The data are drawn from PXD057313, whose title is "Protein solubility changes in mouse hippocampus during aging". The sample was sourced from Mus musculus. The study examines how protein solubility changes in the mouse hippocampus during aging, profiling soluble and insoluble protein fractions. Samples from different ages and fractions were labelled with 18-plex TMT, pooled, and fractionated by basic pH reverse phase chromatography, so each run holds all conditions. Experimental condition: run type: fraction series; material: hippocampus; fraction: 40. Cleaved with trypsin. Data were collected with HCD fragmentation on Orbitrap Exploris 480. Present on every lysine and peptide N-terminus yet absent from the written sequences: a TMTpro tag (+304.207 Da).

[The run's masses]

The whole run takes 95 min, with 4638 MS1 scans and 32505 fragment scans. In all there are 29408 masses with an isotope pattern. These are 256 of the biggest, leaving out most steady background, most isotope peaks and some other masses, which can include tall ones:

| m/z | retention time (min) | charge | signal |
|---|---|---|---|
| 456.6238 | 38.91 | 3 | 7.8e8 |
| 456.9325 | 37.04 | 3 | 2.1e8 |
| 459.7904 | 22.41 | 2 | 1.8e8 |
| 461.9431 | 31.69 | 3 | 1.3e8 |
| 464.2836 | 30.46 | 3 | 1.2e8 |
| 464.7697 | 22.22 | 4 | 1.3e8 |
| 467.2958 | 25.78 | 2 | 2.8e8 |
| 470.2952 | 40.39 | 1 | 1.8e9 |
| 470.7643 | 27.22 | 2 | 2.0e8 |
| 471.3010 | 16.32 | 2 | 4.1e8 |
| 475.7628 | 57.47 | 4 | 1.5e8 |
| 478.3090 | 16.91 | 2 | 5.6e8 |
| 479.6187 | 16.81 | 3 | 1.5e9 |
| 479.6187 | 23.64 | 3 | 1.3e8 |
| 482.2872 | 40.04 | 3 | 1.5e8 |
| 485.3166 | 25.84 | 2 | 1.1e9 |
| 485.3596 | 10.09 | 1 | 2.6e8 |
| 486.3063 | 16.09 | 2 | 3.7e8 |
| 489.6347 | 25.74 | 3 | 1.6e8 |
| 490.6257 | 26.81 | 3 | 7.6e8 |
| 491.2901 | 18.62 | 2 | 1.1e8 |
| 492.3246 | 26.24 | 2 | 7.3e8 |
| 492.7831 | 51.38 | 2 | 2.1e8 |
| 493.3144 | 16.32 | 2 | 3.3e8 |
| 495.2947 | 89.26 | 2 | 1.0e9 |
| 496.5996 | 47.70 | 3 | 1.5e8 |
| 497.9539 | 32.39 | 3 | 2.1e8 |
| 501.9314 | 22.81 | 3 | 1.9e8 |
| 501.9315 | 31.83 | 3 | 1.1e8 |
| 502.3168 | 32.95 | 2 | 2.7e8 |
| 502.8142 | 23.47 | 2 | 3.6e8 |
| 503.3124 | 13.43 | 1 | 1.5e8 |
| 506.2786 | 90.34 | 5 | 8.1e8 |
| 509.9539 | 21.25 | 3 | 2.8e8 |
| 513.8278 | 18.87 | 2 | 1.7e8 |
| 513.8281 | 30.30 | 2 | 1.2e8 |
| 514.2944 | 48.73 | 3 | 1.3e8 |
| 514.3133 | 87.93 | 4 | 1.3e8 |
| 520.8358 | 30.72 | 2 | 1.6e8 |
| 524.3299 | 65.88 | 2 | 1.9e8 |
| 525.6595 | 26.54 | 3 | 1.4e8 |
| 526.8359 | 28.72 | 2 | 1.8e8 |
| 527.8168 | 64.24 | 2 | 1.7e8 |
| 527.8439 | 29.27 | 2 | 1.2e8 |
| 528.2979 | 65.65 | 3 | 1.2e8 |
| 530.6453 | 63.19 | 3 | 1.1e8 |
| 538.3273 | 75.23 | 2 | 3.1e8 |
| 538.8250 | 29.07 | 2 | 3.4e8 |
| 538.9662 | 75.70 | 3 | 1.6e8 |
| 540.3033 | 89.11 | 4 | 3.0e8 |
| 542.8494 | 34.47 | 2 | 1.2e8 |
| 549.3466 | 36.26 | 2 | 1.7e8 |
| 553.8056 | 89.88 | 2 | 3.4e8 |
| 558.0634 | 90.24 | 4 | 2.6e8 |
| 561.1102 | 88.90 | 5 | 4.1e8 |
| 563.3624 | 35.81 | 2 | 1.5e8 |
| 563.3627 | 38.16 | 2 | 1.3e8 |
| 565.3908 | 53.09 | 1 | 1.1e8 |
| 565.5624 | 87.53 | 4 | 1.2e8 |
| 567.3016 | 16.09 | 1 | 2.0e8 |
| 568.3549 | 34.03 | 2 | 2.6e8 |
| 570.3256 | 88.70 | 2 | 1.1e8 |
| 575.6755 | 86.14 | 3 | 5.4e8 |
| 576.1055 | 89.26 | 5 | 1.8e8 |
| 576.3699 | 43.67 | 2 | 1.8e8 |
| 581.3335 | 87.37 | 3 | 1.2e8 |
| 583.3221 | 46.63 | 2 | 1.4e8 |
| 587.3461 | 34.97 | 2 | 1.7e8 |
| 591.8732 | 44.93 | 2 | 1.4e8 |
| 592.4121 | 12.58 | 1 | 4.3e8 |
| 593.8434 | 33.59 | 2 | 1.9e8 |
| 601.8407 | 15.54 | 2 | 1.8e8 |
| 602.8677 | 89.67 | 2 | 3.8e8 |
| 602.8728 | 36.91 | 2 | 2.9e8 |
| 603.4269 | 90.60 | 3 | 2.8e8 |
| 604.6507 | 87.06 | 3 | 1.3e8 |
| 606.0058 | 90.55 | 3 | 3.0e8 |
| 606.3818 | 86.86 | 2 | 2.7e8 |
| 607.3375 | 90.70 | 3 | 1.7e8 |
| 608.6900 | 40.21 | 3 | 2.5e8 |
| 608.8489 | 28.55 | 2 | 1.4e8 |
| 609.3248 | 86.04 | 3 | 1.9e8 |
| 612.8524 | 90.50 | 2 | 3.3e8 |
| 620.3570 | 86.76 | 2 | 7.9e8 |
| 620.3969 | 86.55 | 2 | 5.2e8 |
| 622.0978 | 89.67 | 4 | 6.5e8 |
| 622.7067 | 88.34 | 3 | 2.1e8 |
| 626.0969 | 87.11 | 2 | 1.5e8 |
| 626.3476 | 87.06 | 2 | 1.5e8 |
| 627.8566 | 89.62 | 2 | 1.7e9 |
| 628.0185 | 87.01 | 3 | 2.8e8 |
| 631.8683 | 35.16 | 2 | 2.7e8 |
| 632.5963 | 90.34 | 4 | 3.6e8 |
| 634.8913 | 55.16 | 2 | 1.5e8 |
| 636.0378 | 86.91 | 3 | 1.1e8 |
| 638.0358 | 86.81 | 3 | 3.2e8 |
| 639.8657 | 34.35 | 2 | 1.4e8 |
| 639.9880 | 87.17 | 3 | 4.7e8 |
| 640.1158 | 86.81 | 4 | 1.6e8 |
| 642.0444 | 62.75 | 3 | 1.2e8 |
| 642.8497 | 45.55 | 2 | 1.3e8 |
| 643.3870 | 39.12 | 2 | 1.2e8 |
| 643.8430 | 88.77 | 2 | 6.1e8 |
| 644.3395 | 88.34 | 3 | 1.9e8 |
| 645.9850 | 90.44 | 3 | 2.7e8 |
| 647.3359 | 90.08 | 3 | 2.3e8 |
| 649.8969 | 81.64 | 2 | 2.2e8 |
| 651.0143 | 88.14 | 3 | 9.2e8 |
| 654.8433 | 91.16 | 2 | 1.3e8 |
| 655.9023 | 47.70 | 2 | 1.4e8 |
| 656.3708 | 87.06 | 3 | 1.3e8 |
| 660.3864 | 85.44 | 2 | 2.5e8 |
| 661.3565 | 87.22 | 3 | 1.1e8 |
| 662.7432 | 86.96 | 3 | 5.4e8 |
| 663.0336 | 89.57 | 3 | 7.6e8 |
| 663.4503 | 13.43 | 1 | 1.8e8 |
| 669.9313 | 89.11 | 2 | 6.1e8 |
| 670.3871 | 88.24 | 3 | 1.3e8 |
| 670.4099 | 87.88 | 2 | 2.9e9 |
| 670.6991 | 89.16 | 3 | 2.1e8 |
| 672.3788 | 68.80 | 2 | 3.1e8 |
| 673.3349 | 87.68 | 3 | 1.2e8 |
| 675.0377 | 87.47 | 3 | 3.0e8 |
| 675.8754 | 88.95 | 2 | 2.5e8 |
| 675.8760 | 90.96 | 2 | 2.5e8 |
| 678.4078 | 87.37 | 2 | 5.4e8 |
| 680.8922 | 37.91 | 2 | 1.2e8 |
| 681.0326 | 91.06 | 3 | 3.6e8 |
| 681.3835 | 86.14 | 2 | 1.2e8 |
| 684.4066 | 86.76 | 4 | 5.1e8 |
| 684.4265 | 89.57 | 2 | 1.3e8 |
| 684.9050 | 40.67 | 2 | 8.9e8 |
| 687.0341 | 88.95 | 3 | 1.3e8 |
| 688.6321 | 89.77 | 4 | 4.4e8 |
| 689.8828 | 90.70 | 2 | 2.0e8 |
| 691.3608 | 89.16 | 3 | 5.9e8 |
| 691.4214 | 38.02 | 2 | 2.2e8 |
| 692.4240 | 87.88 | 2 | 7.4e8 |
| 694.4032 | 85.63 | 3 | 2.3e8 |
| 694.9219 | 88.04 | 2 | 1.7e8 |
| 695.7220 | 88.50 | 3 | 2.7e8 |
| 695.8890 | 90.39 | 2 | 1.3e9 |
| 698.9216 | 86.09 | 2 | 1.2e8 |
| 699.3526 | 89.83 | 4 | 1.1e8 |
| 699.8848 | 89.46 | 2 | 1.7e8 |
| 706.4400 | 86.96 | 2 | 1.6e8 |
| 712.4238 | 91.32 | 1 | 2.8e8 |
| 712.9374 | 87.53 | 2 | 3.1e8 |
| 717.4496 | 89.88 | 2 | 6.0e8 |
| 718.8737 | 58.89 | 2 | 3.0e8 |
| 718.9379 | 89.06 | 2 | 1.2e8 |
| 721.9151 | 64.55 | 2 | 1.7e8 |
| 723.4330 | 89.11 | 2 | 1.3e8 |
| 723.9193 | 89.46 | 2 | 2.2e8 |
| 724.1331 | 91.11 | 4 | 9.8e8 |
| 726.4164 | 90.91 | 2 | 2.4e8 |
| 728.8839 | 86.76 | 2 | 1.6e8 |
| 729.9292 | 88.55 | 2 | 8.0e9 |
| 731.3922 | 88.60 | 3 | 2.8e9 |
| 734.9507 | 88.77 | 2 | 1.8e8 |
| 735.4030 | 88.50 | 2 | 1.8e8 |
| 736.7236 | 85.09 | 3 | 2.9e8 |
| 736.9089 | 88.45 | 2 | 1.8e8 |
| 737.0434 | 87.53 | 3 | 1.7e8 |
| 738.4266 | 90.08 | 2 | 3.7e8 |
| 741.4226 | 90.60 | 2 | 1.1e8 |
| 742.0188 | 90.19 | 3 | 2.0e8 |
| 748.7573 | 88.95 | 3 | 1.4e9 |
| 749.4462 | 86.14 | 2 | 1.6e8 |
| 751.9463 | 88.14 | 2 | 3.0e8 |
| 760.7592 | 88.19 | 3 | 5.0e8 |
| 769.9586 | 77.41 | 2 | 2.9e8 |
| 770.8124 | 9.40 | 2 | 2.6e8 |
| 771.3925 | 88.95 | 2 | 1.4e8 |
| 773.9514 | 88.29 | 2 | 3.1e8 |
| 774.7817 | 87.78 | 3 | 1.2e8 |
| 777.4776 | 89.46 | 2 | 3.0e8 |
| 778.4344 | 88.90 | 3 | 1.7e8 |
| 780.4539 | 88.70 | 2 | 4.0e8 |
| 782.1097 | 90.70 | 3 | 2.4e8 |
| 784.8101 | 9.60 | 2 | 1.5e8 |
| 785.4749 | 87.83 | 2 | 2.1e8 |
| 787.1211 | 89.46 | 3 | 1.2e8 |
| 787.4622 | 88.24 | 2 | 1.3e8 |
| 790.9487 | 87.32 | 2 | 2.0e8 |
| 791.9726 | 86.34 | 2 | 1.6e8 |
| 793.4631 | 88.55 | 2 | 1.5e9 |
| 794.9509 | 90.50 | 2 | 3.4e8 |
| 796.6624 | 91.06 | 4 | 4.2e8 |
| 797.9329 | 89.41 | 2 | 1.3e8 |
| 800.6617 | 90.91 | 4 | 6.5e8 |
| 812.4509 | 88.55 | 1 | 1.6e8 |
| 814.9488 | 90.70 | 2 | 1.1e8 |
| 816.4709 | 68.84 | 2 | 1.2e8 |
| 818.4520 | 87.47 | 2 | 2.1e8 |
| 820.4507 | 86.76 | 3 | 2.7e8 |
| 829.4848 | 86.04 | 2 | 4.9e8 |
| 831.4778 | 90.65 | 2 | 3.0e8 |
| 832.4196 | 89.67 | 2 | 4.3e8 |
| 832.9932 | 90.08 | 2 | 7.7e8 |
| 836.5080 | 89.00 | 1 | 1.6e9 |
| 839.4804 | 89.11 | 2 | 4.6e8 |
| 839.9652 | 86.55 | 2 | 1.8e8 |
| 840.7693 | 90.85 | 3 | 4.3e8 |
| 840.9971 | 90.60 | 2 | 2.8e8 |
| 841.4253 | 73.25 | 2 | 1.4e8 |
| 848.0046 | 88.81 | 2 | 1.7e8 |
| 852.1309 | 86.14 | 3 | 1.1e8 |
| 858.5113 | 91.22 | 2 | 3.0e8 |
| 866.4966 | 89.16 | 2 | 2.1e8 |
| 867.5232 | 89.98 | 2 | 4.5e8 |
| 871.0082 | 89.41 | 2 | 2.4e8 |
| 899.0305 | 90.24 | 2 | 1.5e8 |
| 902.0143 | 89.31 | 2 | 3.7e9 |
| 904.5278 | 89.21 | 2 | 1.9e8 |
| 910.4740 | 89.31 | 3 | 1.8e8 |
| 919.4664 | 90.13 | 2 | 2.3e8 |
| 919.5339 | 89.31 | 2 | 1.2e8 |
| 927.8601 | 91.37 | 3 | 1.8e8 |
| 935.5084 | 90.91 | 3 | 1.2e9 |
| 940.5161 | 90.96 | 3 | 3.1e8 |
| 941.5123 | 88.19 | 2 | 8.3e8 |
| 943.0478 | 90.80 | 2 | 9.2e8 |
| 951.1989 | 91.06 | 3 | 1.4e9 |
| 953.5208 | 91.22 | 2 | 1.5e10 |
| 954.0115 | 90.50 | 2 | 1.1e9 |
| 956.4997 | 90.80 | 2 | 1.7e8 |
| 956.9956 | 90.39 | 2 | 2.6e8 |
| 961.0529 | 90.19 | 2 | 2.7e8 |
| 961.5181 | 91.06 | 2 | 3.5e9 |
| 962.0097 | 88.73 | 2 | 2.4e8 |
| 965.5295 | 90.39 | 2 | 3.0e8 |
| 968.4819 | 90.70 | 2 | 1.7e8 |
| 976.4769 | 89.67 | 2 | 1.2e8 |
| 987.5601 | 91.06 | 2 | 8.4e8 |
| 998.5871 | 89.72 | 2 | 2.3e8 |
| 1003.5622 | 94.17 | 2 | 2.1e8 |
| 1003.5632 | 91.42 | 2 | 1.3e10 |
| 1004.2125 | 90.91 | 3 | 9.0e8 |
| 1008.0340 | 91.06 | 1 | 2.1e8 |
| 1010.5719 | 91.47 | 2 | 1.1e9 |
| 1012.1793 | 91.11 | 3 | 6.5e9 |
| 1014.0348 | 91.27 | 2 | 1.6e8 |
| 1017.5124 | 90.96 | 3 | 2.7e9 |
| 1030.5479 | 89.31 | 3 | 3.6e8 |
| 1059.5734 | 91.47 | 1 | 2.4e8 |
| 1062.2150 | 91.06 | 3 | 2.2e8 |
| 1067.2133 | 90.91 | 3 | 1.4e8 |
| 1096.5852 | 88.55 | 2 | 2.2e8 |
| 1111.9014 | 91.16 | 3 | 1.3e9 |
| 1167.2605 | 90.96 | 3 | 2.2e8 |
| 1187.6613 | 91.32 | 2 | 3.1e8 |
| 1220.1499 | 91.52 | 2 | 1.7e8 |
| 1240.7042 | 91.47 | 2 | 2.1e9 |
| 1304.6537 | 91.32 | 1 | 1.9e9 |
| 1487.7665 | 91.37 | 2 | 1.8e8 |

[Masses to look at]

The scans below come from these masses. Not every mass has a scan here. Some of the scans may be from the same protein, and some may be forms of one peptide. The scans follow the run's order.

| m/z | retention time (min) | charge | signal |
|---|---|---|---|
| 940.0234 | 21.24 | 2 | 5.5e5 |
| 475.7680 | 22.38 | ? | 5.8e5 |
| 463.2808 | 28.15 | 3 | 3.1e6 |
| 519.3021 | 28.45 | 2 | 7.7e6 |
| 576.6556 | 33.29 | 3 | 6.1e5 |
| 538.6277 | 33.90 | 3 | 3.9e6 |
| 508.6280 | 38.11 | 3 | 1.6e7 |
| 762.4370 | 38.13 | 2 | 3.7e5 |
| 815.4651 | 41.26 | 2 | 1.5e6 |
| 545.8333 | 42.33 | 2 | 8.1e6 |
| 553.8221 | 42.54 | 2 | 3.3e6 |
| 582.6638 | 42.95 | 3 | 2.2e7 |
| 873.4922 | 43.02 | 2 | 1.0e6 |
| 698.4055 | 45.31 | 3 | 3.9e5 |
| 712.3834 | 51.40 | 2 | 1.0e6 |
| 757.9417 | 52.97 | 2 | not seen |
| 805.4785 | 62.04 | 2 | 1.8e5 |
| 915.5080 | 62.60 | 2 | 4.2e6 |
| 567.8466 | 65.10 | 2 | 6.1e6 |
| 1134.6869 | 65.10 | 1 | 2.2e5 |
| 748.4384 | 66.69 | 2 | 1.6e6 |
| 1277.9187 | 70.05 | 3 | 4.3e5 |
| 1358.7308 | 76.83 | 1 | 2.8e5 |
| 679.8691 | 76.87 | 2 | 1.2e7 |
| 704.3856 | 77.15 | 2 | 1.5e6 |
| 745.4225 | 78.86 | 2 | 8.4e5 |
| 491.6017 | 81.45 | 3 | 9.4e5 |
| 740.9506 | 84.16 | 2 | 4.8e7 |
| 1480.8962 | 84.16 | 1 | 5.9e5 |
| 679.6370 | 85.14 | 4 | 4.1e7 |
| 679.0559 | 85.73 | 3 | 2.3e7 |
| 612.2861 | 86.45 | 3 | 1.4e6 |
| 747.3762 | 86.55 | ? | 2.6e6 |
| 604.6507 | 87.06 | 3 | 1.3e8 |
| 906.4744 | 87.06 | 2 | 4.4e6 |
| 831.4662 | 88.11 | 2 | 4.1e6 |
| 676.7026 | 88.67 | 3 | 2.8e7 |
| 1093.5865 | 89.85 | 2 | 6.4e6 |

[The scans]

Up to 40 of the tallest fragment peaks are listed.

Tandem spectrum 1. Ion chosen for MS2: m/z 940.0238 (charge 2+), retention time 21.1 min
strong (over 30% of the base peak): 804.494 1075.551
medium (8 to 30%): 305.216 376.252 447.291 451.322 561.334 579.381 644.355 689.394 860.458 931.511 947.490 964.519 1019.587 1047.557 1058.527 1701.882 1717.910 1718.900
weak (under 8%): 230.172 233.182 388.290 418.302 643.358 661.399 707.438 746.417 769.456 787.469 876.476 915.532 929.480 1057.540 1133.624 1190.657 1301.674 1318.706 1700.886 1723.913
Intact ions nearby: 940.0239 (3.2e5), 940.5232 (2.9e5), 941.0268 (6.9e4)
Top hit: AANQGNSQPQQK
Confidence: secure, 99%
Protein: Rap guanine nucleotide exchange factor 4 (Rapgef4, Q9EQZ6)
Matched peaks:
y(4) 804.494
b(8) 1075.551
y(1) 451.322
parent-NH3++ 931.511
b(7) 947.490
b(6) 860.458
b(1) 376.252
y(2) 579.381
b(3) 561.334
b(8)-NH3 1058.527
b(4) 689.394
tag ion 305.216
b(2) 447.291
y(6) 1019.587
a(8) 1047.557
y(4)-NH3 787.469
y(9) 1318.706
b(8)-H2O 1057.540
y(5)-NH3 915.532
b(5) 746.417
y(8) 1190.657
y(7) 1133.624
y(9)-NH3 1301.674
y(3) 707.438
a(4) 661.399
b(7)-H2O 929.480

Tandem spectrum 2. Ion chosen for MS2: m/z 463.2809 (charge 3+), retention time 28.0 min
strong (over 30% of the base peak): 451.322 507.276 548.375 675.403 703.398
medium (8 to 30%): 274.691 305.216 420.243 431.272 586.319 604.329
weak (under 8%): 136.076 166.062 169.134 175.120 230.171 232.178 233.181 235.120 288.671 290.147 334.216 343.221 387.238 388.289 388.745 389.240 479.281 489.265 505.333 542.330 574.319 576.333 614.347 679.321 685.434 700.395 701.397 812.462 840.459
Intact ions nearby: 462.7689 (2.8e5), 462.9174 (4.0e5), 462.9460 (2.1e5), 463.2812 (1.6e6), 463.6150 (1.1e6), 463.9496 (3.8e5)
Top hit: DSPVHPK
Confidence: secure, 99%
Protein: Jouberin (Ahi1, Q8K3E5)
Matched peaks:
y(2) 548.375
b(4) 703.398
b(2) 507.276
a(4) 675.403
y(1) 451.322
b(1) 420.243
y(2)++ 274.691
b(3) 604.329
tag ion 305.216
b(3)-H2O 586.319
b(2)-H2O 489.265
int(HP) 235.120
y(3)++ 343.221
a(5) 812.462
b(5) 840.459
y(3) 685.434
a(2) 479.281
a(3) 576.333

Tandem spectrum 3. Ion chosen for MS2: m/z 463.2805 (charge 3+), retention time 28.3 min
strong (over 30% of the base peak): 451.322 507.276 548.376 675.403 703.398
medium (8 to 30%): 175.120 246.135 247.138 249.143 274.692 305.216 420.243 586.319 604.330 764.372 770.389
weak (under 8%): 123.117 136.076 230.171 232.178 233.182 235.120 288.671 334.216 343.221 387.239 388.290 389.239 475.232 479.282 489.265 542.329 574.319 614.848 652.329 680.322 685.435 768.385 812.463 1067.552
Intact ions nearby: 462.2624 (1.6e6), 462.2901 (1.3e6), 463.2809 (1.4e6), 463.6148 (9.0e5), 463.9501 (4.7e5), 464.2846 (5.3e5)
The same precursor as scan 2 and at about the same time. The peaks in common include scan 2's b(2), b(3), b(4), y(1), y(2), y(2)++, y(3) and y(3)++.
Top hit: DSPVHPK
Confidence: secure, 99%
Protein: Jouberin (Ahi1, Q8K3E5)
Matched peaks:
y(2) 548.376
b(4) 703.398
b(2) 507.276
a(4) 675.403
y(1) 451.322
b(1) 420.243
b(3) 604.330
y(2)++ 274.692
tag ion 305.216
b(3)-H2O 586.319
b(2)-H2O 489.265
int(HP) 235.120
y(3)++ 343.221
a(2) 479.282
y(3) 685.435

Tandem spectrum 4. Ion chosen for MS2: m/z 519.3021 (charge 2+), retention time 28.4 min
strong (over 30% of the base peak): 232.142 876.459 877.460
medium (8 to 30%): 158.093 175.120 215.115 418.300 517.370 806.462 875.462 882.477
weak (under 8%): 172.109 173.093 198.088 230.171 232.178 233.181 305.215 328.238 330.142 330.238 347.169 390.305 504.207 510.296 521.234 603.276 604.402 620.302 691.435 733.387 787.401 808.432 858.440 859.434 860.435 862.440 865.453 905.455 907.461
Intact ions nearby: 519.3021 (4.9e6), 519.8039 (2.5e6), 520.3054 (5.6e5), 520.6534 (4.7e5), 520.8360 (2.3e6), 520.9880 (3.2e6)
Top hit: LVSSDGR
Confidence: secure, 99%
Protein: Ras-specific guanine nucleotide-releasing factor 1 (Rasgrf1, P27671)
Matched peaks:
y(2) 232.142
b(5) 806.462
b(1) 418.300
y(1) 175.120
y(1)-NH3 158.093
b(2) 517.370
y(2)-NH3 215.115
y(6) 620.302
a(1) 390.305
b(3) 604.402
y(5) 521.234
tag ion 305.215
y(3)-NH3 330.142
y(3) 347.169
b(4) 691.435
parent-H2O++ 510.296
y(6)-NH3 603.276
y(5)-NH3 504.207

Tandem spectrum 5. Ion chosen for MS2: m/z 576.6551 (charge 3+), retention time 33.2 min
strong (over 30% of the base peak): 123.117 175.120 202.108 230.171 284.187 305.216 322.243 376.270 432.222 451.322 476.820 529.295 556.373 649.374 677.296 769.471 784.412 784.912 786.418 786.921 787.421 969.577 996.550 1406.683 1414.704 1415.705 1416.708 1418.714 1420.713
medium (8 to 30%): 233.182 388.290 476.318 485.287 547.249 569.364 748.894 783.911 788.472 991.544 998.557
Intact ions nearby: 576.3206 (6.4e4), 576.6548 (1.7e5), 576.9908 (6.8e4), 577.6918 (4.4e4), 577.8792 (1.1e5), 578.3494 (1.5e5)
Top hit: LKSDEDQER
Confidence: uncertain, 60%
Protein: Peptidyl-prolyl cis-trans isomerase FKBP10 (Fkbp10, Q61576), if the peptide is right
Matched peaks:
y(1) 175.120
y(3) 432.222
tag ion 305.216
y(4) 547.249

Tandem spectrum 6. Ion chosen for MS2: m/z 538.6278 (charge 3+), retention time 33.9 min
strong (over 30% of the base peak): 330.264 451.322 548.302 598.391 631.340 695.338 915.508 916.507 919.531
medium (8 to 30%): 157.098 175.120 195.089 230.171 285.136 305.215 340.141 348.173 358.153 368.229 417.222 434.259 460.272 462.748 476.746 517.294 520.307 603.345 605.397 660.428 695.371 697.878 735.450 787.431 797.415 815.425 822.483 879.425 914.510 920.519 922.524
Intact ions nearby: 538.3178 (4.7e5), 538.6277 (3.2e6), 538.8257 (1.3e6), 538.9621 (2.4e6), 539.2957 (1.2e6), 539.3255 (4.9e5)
Top hit: ENM[Oxidation]PSHFK
Confidence: secure, 99%
Protein: Phosphatidylinositol 5-phosphate 4-kinase type-2 alpha (Pip4k2a, O70172)
Matched peaks:
y(2) 598.391
b(2) 548.302
y(1) 451.322
b(3)-CH4SO 631.340
b(3) 695.338
y(5) 919.531
b(1) 434.259
y(3)++ 368.229
b(5)-CH4SO 815.425
y(3) 735.450
parent-CH4SO+++ 517.294
a(2) 520.307
tag ion 305.215
y(4) 822.483
y(5)++ 460.272
b(5) 879.425
int(HF) 285.136

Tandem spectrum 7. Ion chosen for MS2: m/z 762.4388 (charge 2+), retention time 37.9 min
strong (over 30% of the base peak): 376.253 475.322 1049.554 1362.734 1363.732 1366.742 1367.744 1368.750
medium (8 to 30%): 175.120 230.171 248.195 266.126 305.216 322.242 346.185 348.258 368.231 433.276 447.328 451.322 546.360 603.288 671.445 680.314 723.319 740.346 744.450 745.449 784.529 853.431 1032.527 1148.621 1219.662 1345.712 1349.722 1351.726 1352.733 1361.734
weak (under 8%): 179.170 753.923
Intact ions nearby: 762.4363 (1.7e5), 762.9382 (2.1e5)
Top hit: AVPVIHQEGNR
Confidence: secure, 99%
Protein: AH receptor-interacting protein (Aip, O08915)
Matched peaks:
y(9) 1049.554
b(1) 376.253
b(2) 475.322
y(1) 175.120
b(4) 671.445
y(10) 1148.621
y(3) 346.185
y(6) 740.346
b(5) 784.529
a(1) 348.258
y(7) 853.431
y(9)-NH3 1032.527
tag ion 305.216
a(2) 447.328
y(5) 603.288
y(6)-NH3 723.319
int(HQ) 266.126
parent-NH3++ 753.923

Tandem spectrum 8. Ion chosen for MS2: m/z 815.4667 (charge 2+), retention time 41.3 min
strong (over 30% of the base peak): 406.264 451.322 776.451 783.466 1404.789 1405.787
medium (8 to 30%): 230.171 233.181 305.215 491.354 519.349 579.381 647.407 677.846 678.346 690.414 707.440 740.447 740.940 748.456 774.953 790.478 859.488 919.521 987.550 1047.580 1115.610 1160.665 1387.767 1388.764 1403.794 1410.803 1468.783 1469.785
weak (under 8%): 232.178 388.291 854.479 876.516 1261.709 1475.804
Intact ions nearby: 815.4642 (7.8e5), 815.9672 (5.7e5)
Top hit: TIQEM[Oxidation]QQK
Confidence: secure, 99%
Protein: Alpha-actinin-4 (Actn4, P57780)
Matched peaks:
parent-CH4SO++ 783.466
b(1) 406.264
b(4) 776.451
y(1) 451.322
b(3) 647.407
b(2) 519.349
y(4)-CH4SO 790.478
y(2) 579.381
y(3) 707.440
tag ion 305.215
y(6)-CH4SO 1047.580
b(7)-CH4SO 1115.610
a(4) 748.456
b(5)-CH4SO 859.488
b(6)-CH4SO 987.550
y(3)-NH3 690.414
y(5)-CH4SO 919.521
a(2) 491.354
y(7)-CH4SO 1160.665
y(4) 854.479

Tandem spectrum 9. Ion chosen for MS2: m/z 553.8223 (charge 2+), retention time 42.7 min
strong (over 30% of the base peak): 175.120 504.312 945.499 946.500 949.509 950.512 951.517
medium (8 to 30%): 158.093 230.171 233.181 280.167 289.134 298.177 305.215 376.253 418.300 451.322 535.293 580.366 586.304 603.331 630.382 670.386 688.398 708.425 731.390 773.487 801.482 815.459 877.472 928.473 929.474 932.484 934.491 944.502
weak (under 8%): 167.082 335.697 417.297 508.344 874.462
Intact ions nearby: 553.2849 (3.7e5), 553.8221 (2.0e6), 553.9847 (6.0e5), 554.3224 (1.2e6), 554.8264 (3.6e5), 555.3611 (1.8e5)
Top hit: AQPSLMR
Confidence: secure, 98%
Protein: Huntingtin-interacting protein 1-related protein (Hip1r, Q9JKY5)
Matched peaks:
y(1) 175.120
b(2) 504.312
y(5)-NH3 586.304
y(5) 603.331
b(4) 688.398
b(1) 376.253
y(2)-NH3 289.134
tag ion 305.215
b(5) 801.482
y(1)-NH3 158.093
int(PSL-H2O) 280.167
b(4)-H2O 670.386
int(PSL) 298.177
y(6) 731.390
a(5) 773.487

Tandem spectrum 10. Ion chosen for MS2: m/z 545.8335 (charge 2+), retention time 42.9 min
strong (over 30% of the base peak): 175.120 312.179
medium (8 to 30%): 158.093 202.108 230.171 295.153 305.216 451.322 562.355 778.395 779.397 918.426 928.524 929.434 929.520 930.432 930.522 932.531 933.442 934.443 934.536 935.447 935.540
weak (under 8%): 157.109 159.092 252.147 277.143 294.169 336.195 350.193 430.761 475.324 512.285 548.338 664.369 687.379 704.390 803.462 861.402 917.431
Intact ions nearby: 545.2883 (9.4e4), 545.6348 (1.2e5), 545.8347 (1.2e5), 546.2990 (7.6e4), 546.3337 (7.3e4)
Top hit: VASPSGLR
Confidence: probable, 95%
Protein: ATP-sensitive inward rectifier potassium channel 10 (Kcnj10, Q9JM63)
Matched peaks:
y(1) 175.120
tag ion 305.216
b(3) 562.355
y(1)-NH3 158.093
y(5)-NH3 512.285
y(1)-H2O 157.109
b(6) 803.462
y(7) 687.379
b(2) 475.324

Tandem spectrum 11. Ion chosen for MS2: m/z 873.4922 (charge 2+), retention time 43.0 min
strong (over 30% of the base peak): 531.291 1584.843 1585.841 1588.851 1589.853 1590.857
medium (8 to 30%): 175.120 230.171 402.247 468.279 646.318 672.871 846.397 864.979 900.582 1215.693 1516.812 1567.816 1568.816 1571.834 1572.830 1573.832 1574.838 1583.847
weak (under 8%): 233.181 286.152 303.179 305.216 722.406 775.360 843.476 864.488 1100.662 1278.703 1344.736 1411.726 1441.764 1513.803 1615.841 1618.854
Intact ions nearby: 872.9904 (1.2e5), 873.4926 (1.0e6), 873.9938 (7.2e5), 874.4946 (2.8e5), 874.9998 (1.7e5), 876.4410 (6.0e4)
Top hit: YKAEDEVQR
Confidence: secure, 99%
Protein: Heat shock 70 kDa protein 1A (Hspa1a, Q61696) (or a close relative)
Matched peaks:
y(4) 531.291
y(1) 175.120
b(5) 1215.693
y(5) 646.318
parent-NH3++ 864.979
y(3) 402.247
b(2) 900.582
b(1) 468.279
y(7) 846.397
b(6)++ 672.871
b(4) 1100.662
y(2) 303.179
b(6) 1344.736
y(2)-NH3 286.152
b(7)++ 722.406
tag ion 305.216
y(6) 775.360
parent-H2O++ 864.488
y(8) 1278.703

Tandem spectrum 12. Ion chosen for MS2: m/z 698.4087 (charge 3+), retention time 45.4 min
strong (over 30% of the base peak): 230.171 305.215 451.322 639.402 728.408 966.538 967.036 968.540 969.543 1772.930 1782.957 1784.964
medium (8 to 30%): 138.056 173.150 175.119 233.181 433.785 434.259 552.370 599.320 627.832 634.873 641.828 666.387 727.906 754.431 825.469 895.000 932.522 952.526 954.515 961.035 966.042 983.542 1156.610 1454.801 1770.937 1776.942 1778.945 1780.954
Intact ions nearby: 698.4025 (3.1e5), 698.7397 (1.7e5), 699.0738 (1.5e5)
Top hit: EKATTEADSTK
Confidence: secure, 99%
Protein: Zinc finger and BTB domain-containing protein 18 (Zbtb18, Q9WUK6)
Matched peaks:
y(3) 639.402
y(1) 451.322
tag ion 305.215
b(8)++ isotope 728.408
b(6)++ 634.873
y(5) 825.469
y(4) 754.431
b(1) 434.259
b(8)++ 727.906
y(2) 552.370
b(8) 1454.801
b(2)++ 433.785
y(6) 954.515
y(8) 1156.610

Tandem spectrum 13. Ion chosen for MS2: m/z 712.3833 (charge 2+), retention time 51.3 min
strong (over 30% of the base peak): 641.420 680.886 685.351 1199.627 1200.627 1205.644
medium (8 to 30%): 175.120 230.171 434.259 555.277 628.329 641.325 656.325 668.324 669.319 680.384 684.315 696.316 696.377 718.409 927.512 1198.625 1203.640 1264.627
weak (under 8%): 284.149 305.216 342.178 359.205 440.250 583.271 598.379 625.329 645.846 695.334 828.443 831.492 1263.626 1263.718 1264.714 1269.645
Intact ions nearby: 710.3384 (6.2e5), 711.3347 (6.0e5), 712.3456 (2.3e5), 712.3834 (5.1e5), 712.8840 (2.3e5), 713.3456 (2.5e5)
Top hit: EVGGALM[Oxidation]SPSR
Confidence: probable, 90%
Protein: C2 calcium-dependent domain-containing protein 4C (C2cd4c, Q5HZI2)
Matched peaks:
parent-CH4SO++ 680.384
b(5) 718.409
b(1) 434.259
y(1) 175.120
y(3) 359.205
y(3)-NH3 342.178
tag ion 305.216
b(6) 831.492

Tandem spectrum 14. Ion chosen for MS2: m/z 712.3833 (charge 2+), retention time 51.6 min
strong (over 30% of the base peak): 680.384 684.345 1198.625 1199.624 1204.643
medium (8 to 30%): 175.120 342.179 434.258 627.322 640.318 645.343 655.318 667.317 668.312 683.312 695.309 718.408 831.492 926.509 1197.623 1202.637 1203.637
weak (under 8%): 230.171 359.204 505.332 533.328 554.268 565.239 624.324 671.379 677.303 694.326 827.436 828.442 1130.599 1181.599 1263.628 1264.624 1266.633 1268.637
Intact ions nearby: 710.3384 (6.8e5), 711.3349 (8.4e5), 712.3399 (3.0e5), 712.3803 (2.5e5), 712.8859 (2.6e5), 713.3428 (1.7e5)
The same precursor as scan 13 and at about the same time. The peaks in common include that scan's b(1), b(5), b(6), y(1) and y(3).
Top hit: EVGGALM[Oxidation]SPSR
Confidence: probable, 90%
Protein: C2 calcium-dependent domain-containing protein 4C (C2cd4c, Q5HZI2)
Matched peaks:
parent-CH4SO++ 680.384
b(1) 434.258
b(5) 718.408
y(3)-NH3 342.179
y(10)-CH4SO 926.509
y(1) 175.120
b(6) 831.492
a(2) 505.332
y(3) 359.204
y(9)-CH4SO 827.436
b(2) 533.328

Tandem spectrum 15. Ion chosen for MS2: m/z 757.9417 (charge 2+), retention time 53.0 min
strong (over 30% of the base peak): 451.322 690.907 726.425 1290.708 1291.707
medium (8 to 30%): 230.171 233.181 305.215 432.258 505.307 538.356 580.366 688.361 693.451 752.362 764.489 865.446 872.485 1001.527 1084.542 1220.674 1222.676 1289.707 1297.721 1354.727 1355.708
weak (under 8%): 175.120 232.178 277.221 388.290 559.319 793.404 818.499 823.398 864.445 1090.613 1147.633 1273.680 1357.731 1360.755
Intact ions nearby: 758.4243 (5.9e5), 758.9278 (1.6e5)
Top hit: SDTNAAISK
Confidence: probable, 90%
Protein: A-kinase anchor protein 9 (Akap9, Q70FJ1)
Matched peaks:
y(1) 451.322
tag ion 305.215
y(2) 538.356
b(5) 793.404
b(6) 864.445

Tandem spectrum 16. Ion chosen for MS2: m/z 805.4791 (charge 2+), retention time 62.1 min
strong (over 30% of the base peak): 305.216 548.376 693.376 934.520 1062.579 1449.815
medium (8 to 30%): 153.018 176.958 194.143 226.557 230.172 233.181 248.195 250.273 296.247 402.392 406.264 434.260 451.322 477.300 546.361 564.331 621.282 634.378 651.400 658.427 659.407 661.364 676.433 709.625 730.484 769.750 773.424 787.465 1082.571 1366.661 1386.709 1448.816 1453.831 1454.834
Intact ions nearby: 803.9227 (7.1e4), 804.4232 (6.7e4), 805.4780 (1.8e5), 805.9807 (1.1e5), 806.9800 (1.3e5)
Top hit: TASELQQPK
Confidence: secure, 99%
Protein: PDZ domain containing RING finger 4 (Pdzrn4, E9PUZ9)
Matched peaks:
y(2) 548.376
b(4) 693.376
b(6) 934.520
b(7) 1062.579
tag ion 305.216
y(1) 451.322
y(3)-NH3 659.407
b(1) 406.264
b(2) 477.300
y(3)-H2O 658.427
y(3) 676.433
b(3) 564.331
y(4)-NH3 787.465

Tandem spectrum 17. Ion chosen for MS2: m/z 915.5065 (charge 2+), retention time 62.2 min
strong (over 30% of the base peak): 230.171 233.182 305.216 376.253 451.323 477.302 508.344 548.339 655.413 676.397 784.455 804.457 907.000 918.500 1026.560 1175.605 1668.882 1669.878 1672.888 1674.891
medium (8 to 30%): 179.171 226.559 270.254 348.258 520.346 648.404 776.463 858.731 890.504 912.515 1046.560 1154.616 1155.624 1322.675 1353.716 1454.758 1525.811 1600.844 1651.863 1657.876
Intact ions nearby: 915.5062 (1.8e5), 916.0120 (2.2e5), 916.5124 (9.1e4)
Top hit: ATAQQNQEFGK
Confidence: secure, 99%
Protein: 182 kDa tankyrase-1-binding protein (Tnks1bp1, P58871)
Matched peaks:
y(2) 508.344
y(3) 655.413
b(4) 676.397
b(1) 376.253
b(5) 804.457
tag ion 305.216
b(3) 548.339
y(1) 451.323
b(2) 477.302
y(4) 784.455
b(6) 918.500
y(6) 1026.560
b(8) 1175.605
parent-NH3++ 907.000
b(7) 1046.560
b(9) 1322.675
y(7) isotope 1155.624
a(4) 648.404
y(5) 912.515
a(5) 776.463
y(9) 1353.716
y(10) 1454.758
y(7) 1154.616
a(1) 348.258
a(3) 520.346
a(6) 890.504

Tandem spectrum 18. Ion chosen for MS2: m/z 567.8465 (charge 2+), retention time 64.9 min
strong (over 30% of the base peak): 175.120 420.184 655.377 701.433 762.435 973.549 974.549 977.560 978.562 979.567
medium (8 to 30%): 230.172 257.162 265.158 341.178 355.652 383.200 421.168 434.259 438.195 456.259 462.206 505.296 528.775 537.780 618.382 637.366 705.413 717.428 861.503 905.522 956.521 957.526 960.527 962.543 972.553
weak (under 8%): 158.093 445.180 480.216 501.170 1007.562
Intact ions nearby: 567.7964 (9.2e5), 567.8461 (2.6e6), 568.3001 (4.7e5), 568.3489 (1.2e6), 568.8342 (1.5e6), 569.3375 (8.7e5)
Top hit: EALSGVVR
Confidence: secure, 99%
Protein: Huntingtin-interacting protein 1-related protein (Hip1r, Q9JKY5)
Matched peaks:
y(1) 175.120
b(5) 762.435
y(7) 701.433
b(1) 434.259
b(6) 861.503
b(2) 505.296
y(2)-NH3 257.162
b(3) 618.382
b(4) 705.413
y(1)-NH3 158.093

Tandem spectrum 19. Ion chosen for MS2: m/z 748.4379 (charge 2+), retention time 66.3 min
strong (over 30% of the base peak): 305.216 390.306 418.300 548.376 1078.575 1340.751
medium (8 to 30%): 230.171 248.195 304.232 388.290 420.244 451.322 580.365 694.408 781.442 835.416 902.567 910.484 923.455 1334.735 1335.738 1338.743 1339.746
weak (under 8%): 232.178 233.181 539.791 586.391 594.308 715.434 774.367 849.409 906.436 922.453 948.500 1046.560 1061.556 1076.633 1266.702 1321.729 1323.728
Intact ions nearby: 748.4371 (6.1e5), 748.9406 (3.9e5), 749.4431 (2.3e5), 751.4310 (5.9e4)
Top hit: LPAESNEK
Confidence: secure, 99%
Protein: Oxysterol-binding protein 1 (Osbp, Q3B7Z2)
Matched peaks:
b(1) 418.300
y(7) 1078.575
tag ion 305.216
a(1) 390.306
y(1) 451.322
y(4) 781.442
y(5) 910.484
y(3) 694.408
y(2) 580.365
b(4) 715.434
b(3) 586.391
y(7)-NH3 1061.556
y(7)++ 539.791

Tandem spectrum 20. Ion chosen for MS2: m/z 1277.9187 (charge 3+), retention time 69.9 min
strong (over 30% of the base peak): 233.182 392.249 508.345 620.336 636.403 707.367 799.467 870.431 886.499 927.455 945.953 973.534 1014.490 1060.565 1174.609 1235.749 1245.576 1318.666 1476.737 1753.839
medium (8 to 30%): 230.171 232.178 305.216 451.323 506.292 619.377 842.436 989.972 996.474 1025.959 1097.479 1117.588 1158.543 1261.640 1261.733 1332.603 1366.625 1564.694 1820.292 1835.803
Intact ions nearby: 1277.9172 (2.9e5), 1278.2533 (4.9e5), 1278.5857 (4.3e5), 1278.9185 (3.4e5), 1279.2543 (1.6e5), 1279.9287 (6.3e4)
Top hit: SGGNSYGSSGSSSYNTGSHGGYGTGSGGSSSYQGK
Confidence: secure, 99%
Protein: Interleukin enhancer-binding factor 3 (Ilf3, Q9Z1X4)
Matched peaks:
y(2) 508.345
y(3) 636.403
b(6) 870.431
b(4) 620.336
b(5) 707.367
y(17)++ 945.953
b(8) 1014.490
y(11) 1318.666
y(13) 1476.737
y(5) 886.499
y(9) 1174.609
b(7) 927.455
y(16) 1753.839
b(1) 392.249
y(4) 799.467
y(6) 973.534
y(7) 1060.565
b(11) 1245.576
y(1) 451.323
a(6) 842.436
y(10) 1261.640
b(10) 1158.543
b(12) 1332.603
y(8) 1117.588
b(3) 506.292
b(8)-H2O 996.474
tag ion 305.216
b(14)-H2O 1564.694
y(3)-NH3 619.377

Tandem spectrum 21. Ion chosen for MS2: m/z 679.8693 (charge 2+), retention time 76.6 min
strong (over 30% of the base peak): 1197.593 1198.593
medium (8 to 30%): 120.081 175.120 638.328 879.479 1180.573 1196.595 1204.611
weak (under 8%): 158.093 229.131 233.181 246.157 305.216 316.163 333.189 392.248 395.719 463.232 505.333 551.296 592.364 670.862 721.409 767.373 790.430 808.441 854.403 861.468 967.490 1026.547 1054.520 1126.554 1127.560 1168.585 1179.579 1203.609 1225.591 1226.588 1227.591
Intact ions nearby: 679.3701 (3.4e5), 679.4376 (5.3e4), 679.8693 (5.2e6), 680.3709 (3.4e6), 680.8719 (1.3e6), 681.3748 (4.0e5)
Top hit: SISESAFSAR
Confidence: secure, 99%
Protein: Glypican-4 (Gpc4, P51655)
Matched peaks:
y(1) 175.120
y(6) 638.328
imm. F 120.081
b(6) 879.479
y(8) 854.403
y(1)-NH3 158.093
b(1) 392.248
b(5) 808.441
b(4) 721.409
y(3)-NH3 316.163
b(2) 505.333
y(2) 246.157
y(5) 551.296
b(3) 592.364
parent-H2O++ 670.862
y(7) 767.373
b(5)-H2O 790.430
y(3) 333.189
y(9) 967.490
y(2)-NH3 229.131
y(4)-NH3 463.232
b(6)-H2O 861.468
tag ion 305.216
b(7) 1026.547

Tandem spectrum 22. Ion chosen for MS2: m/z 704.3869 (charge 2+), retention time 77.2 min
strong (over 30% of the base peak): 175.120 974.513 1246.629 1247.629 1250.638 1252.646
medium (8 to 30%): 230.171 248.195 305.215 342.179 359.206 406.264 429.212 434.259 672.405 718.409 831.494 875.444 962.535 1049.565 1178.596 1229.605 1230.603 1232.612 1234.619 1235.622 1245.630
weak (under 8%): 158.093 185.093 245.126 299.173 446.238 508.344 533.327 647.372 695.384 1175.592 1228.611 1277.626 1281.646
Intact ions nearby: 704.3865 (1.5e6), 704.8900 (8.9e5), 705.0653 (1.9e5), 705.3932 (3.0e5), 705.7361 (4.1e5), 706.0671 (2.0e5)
Compared with scan 13, this peptide measures about 15.99 Da lighter. Recurring here: scan 13's b(1), b(5), b(6), y(1) and y(3).
Top hit: EVGGALMSPSR
Confidence: secure, 99%
Protein: C2 calcium-dependent domain-containing protein 4C (C2cd4c, Q5HZI2)
Matched peaks:
y(10) 974.513
y(1) 175.120
b(1) 434.259
b(5) 718.409
y(3)-NH3 342.179
b(6) 831.494
y(9) 875.444
y(3) 359.206
tag ion 305.215
a(1) 406.264
b(8) 1049.565
y(4)-NH3 429.212
b(7) 962.535
b(4) 647.372
int(GGAL) 299.173
b(2) 533.327
parent-H2O++ 695.384
y(4) 446.238
y(1)-NH3 158.093
y(2)-NH3 245.126

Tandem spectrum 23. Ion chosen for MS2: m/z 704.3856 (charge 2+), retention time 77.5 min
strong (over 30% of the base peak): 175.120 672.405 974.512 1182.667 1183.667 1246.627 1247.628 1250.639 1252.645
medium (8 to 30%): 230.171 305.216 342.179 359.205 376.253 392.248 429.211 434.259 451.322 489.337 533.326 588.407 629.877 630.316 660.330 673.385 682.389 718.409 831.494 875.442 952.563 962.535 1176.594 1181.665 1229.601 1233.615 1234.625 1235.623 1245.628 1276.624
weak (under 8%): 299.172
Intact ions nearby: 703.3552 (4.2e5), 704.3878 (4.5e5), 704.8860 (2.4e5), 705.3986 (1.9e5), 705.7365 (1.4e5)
The same precursor as scan 22 and at about the same time. Recurring here: that scan's b(2), b(5), b(6), b(7), y(1), y(3), y(9) and y(10).
Top hit: EVGGALMSPSR
Confidence: secure, 99%
Protein: C2 calcium-dependent domain-containing protein 4C (C2cd4c, Q5HZI2)
Matched peaks:
y(10) 974.512
y(1) 175.120
b(6) 831.494
y(3)-NH3 342.179
b(5) 718.409
b(1) 434.259
y(9) 875.442
tag ion 305.216
b(7) 962.535
y(3) 359.205
y(4)-NH3 429.211
b(2) 533.326
int(GGAL) 299.172

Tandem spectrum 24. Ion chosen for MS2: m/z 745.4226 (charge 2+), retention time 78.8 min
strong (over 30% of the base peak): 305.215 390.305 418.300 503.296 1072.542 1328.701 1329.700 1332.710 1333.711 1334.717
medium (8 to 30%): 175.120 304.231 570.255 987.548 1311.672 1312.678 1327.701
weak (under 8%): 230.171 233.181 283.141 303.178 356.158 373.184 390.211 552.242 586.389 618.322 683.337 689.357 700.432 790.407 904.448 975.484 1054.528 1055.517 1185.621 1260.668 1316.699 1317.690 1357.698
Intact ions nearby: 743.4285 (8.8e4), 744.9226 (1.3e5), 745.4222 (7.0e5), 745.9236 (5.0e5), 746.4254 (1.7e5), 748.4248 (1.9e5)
Top hit: LPANTADISQR
Confidence: secure, 99%
Protein: HECT-type E3 ubiquitin transferase (Herc1, E9PZP8)
Matched peaks:
y(10) 1072.542
y(4) 503.296
b(1) 418.300
a(1) 390.305
tag ion 305.215
y(1) 175.120
int(PANTAD) 570.255
b(7) 987.548
y(10)-NH3 1055.517
y(9) 975.484
b(3) 586.389
y(6) 689.357
b(4) 700.432
y(7) 790.407
y(3) 390.211
y(10)-H2O 1054.528
y(5) 618.322
y(2) 303.178
int(PAN) 283.141
y(3)-NH3 373.184
y(8) 904.448

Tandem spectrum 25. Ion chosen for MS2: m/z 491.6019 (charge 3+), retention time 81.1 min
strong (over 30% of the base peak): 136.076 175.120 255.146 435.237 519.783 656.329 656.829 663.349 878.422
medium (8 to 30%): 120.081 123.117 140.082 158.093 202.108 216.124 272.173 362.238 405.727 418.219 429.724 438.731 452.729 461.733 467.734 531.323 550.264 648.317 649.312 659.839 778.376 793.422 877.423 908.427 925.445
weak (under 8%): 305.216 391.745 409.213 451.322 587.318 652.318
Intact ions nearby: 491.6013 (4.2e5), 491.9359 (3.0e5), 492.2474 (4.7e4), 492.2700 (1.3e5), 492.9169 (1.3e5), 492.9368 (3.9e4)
Top hit: SRFDLDYPR
Confidence: secure, 99%
Protein: A-kinase anchor protein 9 (Akap9, Q70FJ1)
Matched peaks:
y(3) 435.237
b(6)++ 519.783
y(1) 175.120
y(2)-NH3 255.146
y(5) 663.349
imm. Y 136.076
b(4)++ 405.727
y(2) 272.173
imm. F 120.081
y(4) 550.264
y(6) 778.376
b(2)-NH3 531.323
b(4)-NH3 793.422
y(7) 925.445
y(1)-NH3 158.093
y(7)-NH3 908.427
tag ion 305.216

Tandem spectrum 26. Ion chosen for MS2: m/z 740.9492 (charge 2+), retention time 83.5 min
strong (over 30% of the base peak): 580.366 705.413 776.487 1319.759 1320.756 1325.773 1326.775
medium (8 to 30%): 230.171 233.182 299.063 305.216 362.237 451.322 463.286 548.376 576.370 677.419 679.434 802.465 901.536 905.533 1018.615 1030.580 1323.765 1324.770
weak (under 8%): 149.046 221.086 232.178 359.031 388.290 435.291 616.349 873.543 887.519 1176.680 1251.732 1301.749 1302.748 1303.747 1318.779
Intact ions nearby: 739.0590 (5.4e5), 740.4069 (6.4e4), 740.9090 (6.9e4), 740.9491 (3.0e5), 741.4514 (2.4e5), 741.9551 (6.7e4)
Top hit: GTLEPVEK
Confidence: secure, 99%
Protein: Heat shock 70 kDa protein 1A (Hspa1a, Q61696) (or a close relative)
Matched peaks:
y(4) 776.487
b(4) 705.413
y(2) 580.366
y(1) 451.322
b(3) 576.370
a(4) 677.419
b(2) 463.286
tag ion 305.216
b(6) 901.536
y(5) 905.533
b(5) 802.465
a(3) 548.376
b(7) 1030.580
y(6) 1018.615
b(1) 362.237
y(3) 679.434
y(5)-H2O 887.519
a(2) 435.291
a(6) 873.543

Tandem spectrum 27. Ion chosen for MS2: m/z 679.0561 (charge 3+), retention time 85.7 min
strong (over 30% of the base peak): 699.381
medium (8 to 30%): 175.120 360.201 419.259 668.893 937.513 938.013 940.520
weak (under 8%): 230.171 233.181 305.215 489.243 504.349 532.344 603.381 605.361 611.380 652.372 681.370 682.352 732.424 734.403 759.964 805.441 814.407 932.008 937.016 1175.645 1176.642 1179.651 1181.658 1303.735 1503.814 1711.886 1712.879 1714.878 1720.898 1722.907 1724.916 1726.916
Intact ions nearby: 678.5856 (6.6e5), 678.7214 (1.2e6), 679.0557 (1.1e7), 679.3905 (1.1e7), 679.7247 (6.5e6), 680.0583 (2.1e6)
Top hit: NIAEGKDPLEGQR
Confidence: secure, 99%
Protein: AH receptor-interacting protein (Aip, O08915)
Matched peaks:
y(6) 699.381
b(7)++ 668.893
y(3) 360.201
b(1) 419.259
y(1) 175.120
b(4) 732.424
b(2) 532.344
b(3) 603.381
y(6)-NH3 682.352
tag ion 305.215
y(9)++ 652.372
y(11) 1503.814
int(EGKD) 734.403
int(GKD) 605.361
b(6)++ 611.380
y(6)-H2O 681.370
a(2) 504.349
y(4) 489.243
y(7) 814.407
y(9) 1303.735

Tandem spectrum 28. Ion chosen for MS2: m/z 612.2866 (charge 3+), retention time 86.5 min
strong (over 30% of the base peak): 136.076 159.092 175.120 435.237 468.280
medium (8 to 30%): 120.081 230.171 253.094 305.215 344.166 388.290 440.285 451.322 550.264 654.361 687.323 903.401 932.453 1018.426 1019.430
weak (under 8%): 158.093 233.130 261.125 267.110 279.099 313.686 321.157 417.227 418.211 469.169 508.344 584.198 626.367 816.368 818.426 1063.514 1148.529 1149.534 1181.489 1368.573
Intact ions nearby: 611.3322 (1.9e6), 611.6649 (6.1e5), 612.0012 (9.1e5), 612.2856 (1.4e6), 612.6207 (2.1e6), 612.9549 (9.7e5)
Top hit: YWYDSEHDPYR
Confidence: secure, 99%
Protein: Protein transport protein Sec16A (Sec16a, E9QAT4)
Matched peaks:
y(3) 435.237
imm. Y 136.076
y(1) 175.120
b(1) 468.280
imm. W 159.092
b(2) 654.361
tag ion 305.215
int(HD) 253.094
y(5) 687.323
y(4) 550.264
y(5)++ 344.166
a(1) 440.285
y(8) isotope 1019.430
y(8) 1018.426
b(4) 932.453
y(7) 903.401
a(2) 626.367
y(3)-NH3 418.211
y(9) 1181.489
y(1)-NH3 158.093
int(PY-CO) 233.130
y(6) 816.368
int(DSEH) 469.169
int(YD) 279.099
y(2)-NH3 321.157
b(6) 1148.529
int(EH) 267.110
int(PY) 261.125
y(3)-H2O 417.227

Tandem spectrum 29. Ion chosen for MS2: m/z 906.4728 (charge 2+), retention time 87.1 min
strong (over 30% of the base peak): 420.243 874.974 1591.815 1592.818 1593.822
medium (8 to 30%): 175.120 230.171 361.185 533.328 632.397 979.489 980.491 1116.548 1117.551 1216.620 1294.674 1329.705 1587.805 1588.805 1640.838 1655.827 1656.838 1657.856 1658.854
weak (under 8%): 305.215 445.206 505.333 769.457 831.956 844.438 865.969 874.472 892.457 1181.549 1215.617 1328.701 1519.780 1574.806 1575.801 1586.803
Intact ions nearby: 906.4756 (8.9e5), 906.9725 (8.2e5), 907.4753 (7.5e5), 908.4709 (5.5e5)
Top hit: DIVHSGLAYTM[Oxidation]ER
Confidence: probable, 90%
Protein: Glutamate dehydrogenase 1, mitochondrial (Glud1, P26443)
Matched peaks:
b(1) 420.243
b(3) 632.397
y(1) 175.120
b(2) 533.328
y(10)-CH4SO 1116.548
y(9)-CH4SO 979.489
parent-CH4SO++ 874.472
y(12)-CH4SO 1328.701
b(4) 769.457
tag ion 305.215
y(8)-CH4SO 892.457
a(2) 505.333
y(11)-CH4SO 1215.617

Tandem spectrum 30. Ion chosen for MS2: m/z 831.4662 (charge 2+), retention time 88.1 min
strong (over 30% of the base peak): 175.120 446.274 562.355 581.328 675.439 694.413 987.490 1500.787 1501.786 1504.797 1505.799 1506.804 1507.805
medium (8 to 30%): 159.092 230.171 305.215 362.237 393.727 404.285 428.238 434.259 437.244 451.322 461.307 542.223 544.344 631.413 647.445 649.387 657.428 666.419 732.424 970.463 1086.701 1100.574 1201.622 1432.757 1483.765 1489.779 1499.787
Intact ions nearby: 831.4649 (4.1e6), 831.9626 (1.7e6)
Top hit: GVTIPNSGADTLGR
Confidence: probable, 90%
Protein: HECT-type E3 ubiquitin transferase (Herc1, E9PZP8)
Matched peaks:
y(10) 987.490
y(4) 446.274
b(3) 562.355
b(4) 675.439
y(1) 175.120
y(12) 1201.622
b(2) 461.307
b(1) 362.237
y(10)-NH3 970.463
tag ion 305.215
a(4) 647.445
y(11) 1100.574
b(4)-H2O 657.428
int(PNSGAD) 542.223
b(3)-H2O 544.344

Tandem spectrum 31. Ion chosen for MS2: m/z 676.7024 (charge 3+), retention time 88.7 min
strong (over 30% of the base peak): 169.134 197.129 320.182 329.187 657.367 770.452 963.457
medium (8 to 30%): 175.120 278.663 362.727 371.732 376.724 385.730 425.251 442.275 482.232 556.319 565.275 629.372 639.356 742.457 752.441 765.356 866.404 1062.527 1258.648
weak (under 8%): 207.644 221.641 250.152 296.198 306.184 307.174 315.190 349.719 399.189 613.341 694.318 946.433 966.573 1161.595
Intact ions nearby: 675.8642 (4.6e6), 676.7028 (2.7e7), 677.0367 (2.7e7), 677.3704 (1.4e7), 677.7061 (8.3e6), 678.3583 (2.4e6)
Top hit: HGGTIPVVPTAEFQDR
Confidence: secure, 99%
Protein: Glutamate dehydrogenase 1, mitochondrial (Glud1, P26443)
Matched peaks:
y(8) 963.457
b(4)-H2O++ 320.182
int(PV) 197.129
int(PV-CO) 169.134
b(4) 657.367
b(5) 770.452
b(4)++ 329.187
y(11) 1258.648
y(7) 866.404
y(1) 175.120
b(4)-H2O 639.356
b(5)++ 385.730
b(5)-H2O++ 376.724
y(6) 765.356
b(3)++ 278.663
b(1) 442.275
y(9) 1062.527
a(5) 742.457
b(5)-H2O 752.441
y(4) 565.275
b(3) 556.319
y(8)++ 482.232
a(4) 629.372
b(6)-H2O++ 425.251
int(PVV) 296.198
y(5) 694.318
b(2)++ 250.152
y(10) 1161.595
b(1)++ 221.641
b(7) 966.573
y(8)-NH3 946.433
int(PTAE) 399.189

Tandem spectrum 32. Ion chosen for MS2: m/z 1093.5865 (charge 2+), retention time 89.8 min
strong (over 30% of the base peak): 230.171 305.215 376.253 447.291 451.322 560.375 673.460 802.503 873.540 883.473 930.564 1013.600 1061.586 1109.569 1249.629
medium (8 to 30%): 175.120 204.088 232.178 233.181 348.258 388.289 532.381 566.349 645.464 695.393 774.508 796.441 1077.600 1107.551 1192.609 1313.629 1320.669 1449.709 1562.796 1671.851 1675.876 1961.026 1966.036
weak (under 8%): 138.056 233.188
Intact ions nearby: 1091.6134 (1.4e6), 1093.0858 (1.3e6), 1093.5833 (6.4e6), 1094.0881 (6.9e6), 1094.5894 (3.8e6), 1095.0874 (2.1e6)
Top hit: AALLEAGM[Oxidation]PESTEDK
Confidence: secure, 99%
Protein: (E3-independent) E2 ubiquitin-conjugating enzyme UBE2O (Ube2o, Q6ZPJ3)
Matched peaks:
y(7) 1109.569
b(3) 560.375
y(1) 451.322
b(2) 447.291
b(4) 673.460
b(5) 802.503
b(7) 930.564
parent-CH4SO++ 1061.586
b(1) 376.253
b(6) 873.540
y(5) 883.473
y(9)-CH4SO 1249.629
tag ion 305.215
b(8)-CH4SO 1013.600
y(10)-CH4SO 1320.669
y(2) 566.349
y(3) 695.393
y(4) 796.441
b(8) 1077.600
y(11)-CH4SO 1449.709
y(8)-CH4SO 1192.609
y(12)-CH4SO 1562.796
a(3) 532.381
a(1) 348.258
b(14)-CH4SO 1671.851
a(4) 645.464
y(9) 1313.629
a(5) 774.508
y(13)-CH4SO 1675.876

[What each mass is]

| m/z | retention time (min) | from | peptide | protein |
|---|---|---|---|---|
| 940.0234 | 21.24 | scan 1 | AANQGNSQPQQK | Rapgef4 |
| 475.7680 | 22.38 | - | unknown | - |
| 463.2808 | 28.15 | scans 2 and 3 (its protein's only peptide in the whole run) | DSPVHPK | Ahi1 (rests on one peptide) |
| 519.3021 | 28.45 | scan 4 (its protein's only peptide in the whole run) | LVSSDGR | Rasgrf1 (rests on one peptide) |
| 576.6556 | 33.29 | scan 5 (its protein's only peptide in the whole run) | LKSDEDQER (uncertain) | Fkbp10, if the peptide is right (rests on one peptide) |
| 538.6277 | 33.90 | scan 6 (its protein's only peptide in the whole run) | ENM[Oxidation]PSHFK | Pip4k2a (rests on one peptide) |
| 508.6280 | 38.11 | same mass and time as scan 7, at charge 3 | AVPVIHQEGNR | Aip |
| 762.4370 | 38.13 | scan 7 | AVPVIHQEGNR | Aip |
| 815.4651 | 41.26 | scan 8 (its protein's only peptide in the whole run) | TIQEM[Oxidation]QQK | Actn4 (rests on one peptide) |
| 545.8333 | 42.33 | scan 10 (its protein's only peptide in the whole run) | VASPSGLR | Kcnj10 (rests on one peptide) |
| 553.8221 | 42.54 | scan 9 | AQPSLMR | Hip1r |
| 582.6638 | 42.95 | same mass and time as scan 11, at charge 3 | YKAEDEVQR | Hspa1a (or a close relative) |
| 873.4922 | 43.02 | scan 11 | YKAEDEVQR | Hspa1a (or a close relative) |
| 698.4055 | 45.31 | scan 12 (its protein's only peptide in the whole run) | EKATTEADSTK | Zbtb18 (rests on one peptide) |
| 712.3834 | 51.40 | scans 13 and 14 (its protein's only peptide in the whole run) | EVGGALM[Oxidation]SPSR | C2cd4c (rests on one peptide) |
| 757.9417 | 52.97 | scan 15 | SDTNAAISK | Akap9 |
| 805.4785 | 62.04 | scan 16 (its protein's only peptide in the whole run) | TASELQQPK | Pdzrn4 (rests on one peptide) |
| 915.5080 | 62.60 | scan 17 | ATAQQNQEFGK | Tnks1bp1 |
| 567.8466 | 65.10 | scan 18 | EALSGVVR | Hip1r |
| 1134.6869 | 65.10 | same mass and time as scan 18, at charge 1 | EALSGVVR | Hip1r |
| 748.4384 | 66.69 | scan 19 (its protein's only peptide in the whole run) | LPAESNEK | Osbp (rests on one peptide) |
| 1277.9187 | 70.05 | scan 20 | SGGNSYGSSGSSSYNTGSHGGYGTGSGGSSSYQGK | Ilf3 |
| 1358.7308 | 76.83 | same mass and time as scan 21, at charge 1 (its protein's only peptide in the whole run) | SISESAFSAR | Gpc4 (rests on one peptide) |
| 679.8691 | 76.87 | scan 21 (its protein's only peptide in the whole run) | SISESAFSAR | Gpc4 (rests on one peptide) |
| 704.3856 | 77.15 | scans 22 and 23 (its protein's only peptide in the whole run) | EVGGALMSPSR | C2cd4c (rests on one peptide) |
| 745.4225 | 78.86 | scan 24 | LPANTADISQR | Herc1 |
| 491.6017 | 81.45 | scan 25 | SRFDLDYPR | Akap9 |
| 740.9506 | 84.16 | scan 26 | GTLEPVEK | Hspa1a (or a close relative) |
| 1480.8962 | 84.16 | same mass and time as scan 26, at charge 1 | GTLEPVEK | Hspa1a (or a close relative) |
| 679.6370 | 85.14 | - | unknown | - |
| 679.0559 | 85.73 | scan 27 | NIAEGKDPLEGQR | Aip |
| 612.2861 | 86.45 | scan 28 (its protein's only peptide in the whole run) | YWYDSEHDPYR | Sec16a (rests on one peptide) |
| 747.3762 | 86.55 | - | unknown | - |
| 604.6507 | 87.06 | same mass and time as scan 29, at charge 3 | DIVHSGLAYTM[Oxidation]ER | Glud1 |
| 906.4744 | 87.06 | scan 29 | DIVHSGLAYTM[Oxidation]ER | Glud1 |
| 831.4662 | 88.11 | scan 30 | GVTIPNSGADTLGR | Herc1 |
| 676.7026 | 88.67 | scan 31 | HGGTIPVVPTAEFQDR | Glud1 |
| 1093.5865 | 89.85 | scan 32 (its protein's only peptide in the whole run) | AALLEAGM[Oxidation]PESTEDK | Ube2o (rests on one peptide) |

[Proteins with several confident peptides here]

- Scans 7 and 27: 2 peptides of AH receptor-interacting protein (Aip, O08915). These scans cover residues 107-119 and 178-188 of its 330 residues.
- Scans 9 and 18: 2 peptides of Huntingtin-interacting protein 1-related protein (Hip1r, Q9JKY5). These scans cover residues 557-564 and 748-754 of its 1068 residues.
- Scans 11 and 26: 2 peptides of Heat shock 70 kDa protein 1A (Hspa1a, Q61696). These scans cover residues 312-319 and 525-533 of its 641 residues. Each could also come from a close relative.
- Scans 15 and 25: 2 peptides of A-kinase anchor protein 9 (Akap9, Q70FJ1). These scans cover residues 456-464 and 3723-3731 of its 3797 residues.
- Scans 24 and 30: 2 peptides of HECT-type E3 ubiquitin transferase (Herc1, E9PZP8). These scans cover residues 231-244 and 4780-4790 of its 4859 residues.
- Scans 29 and 31: 2 peptides of Glutamate dehydrogenase 1, mitochondrial (Glud1, P26443). These scans cover residues 481-496 and 504-516 of its 558 residues.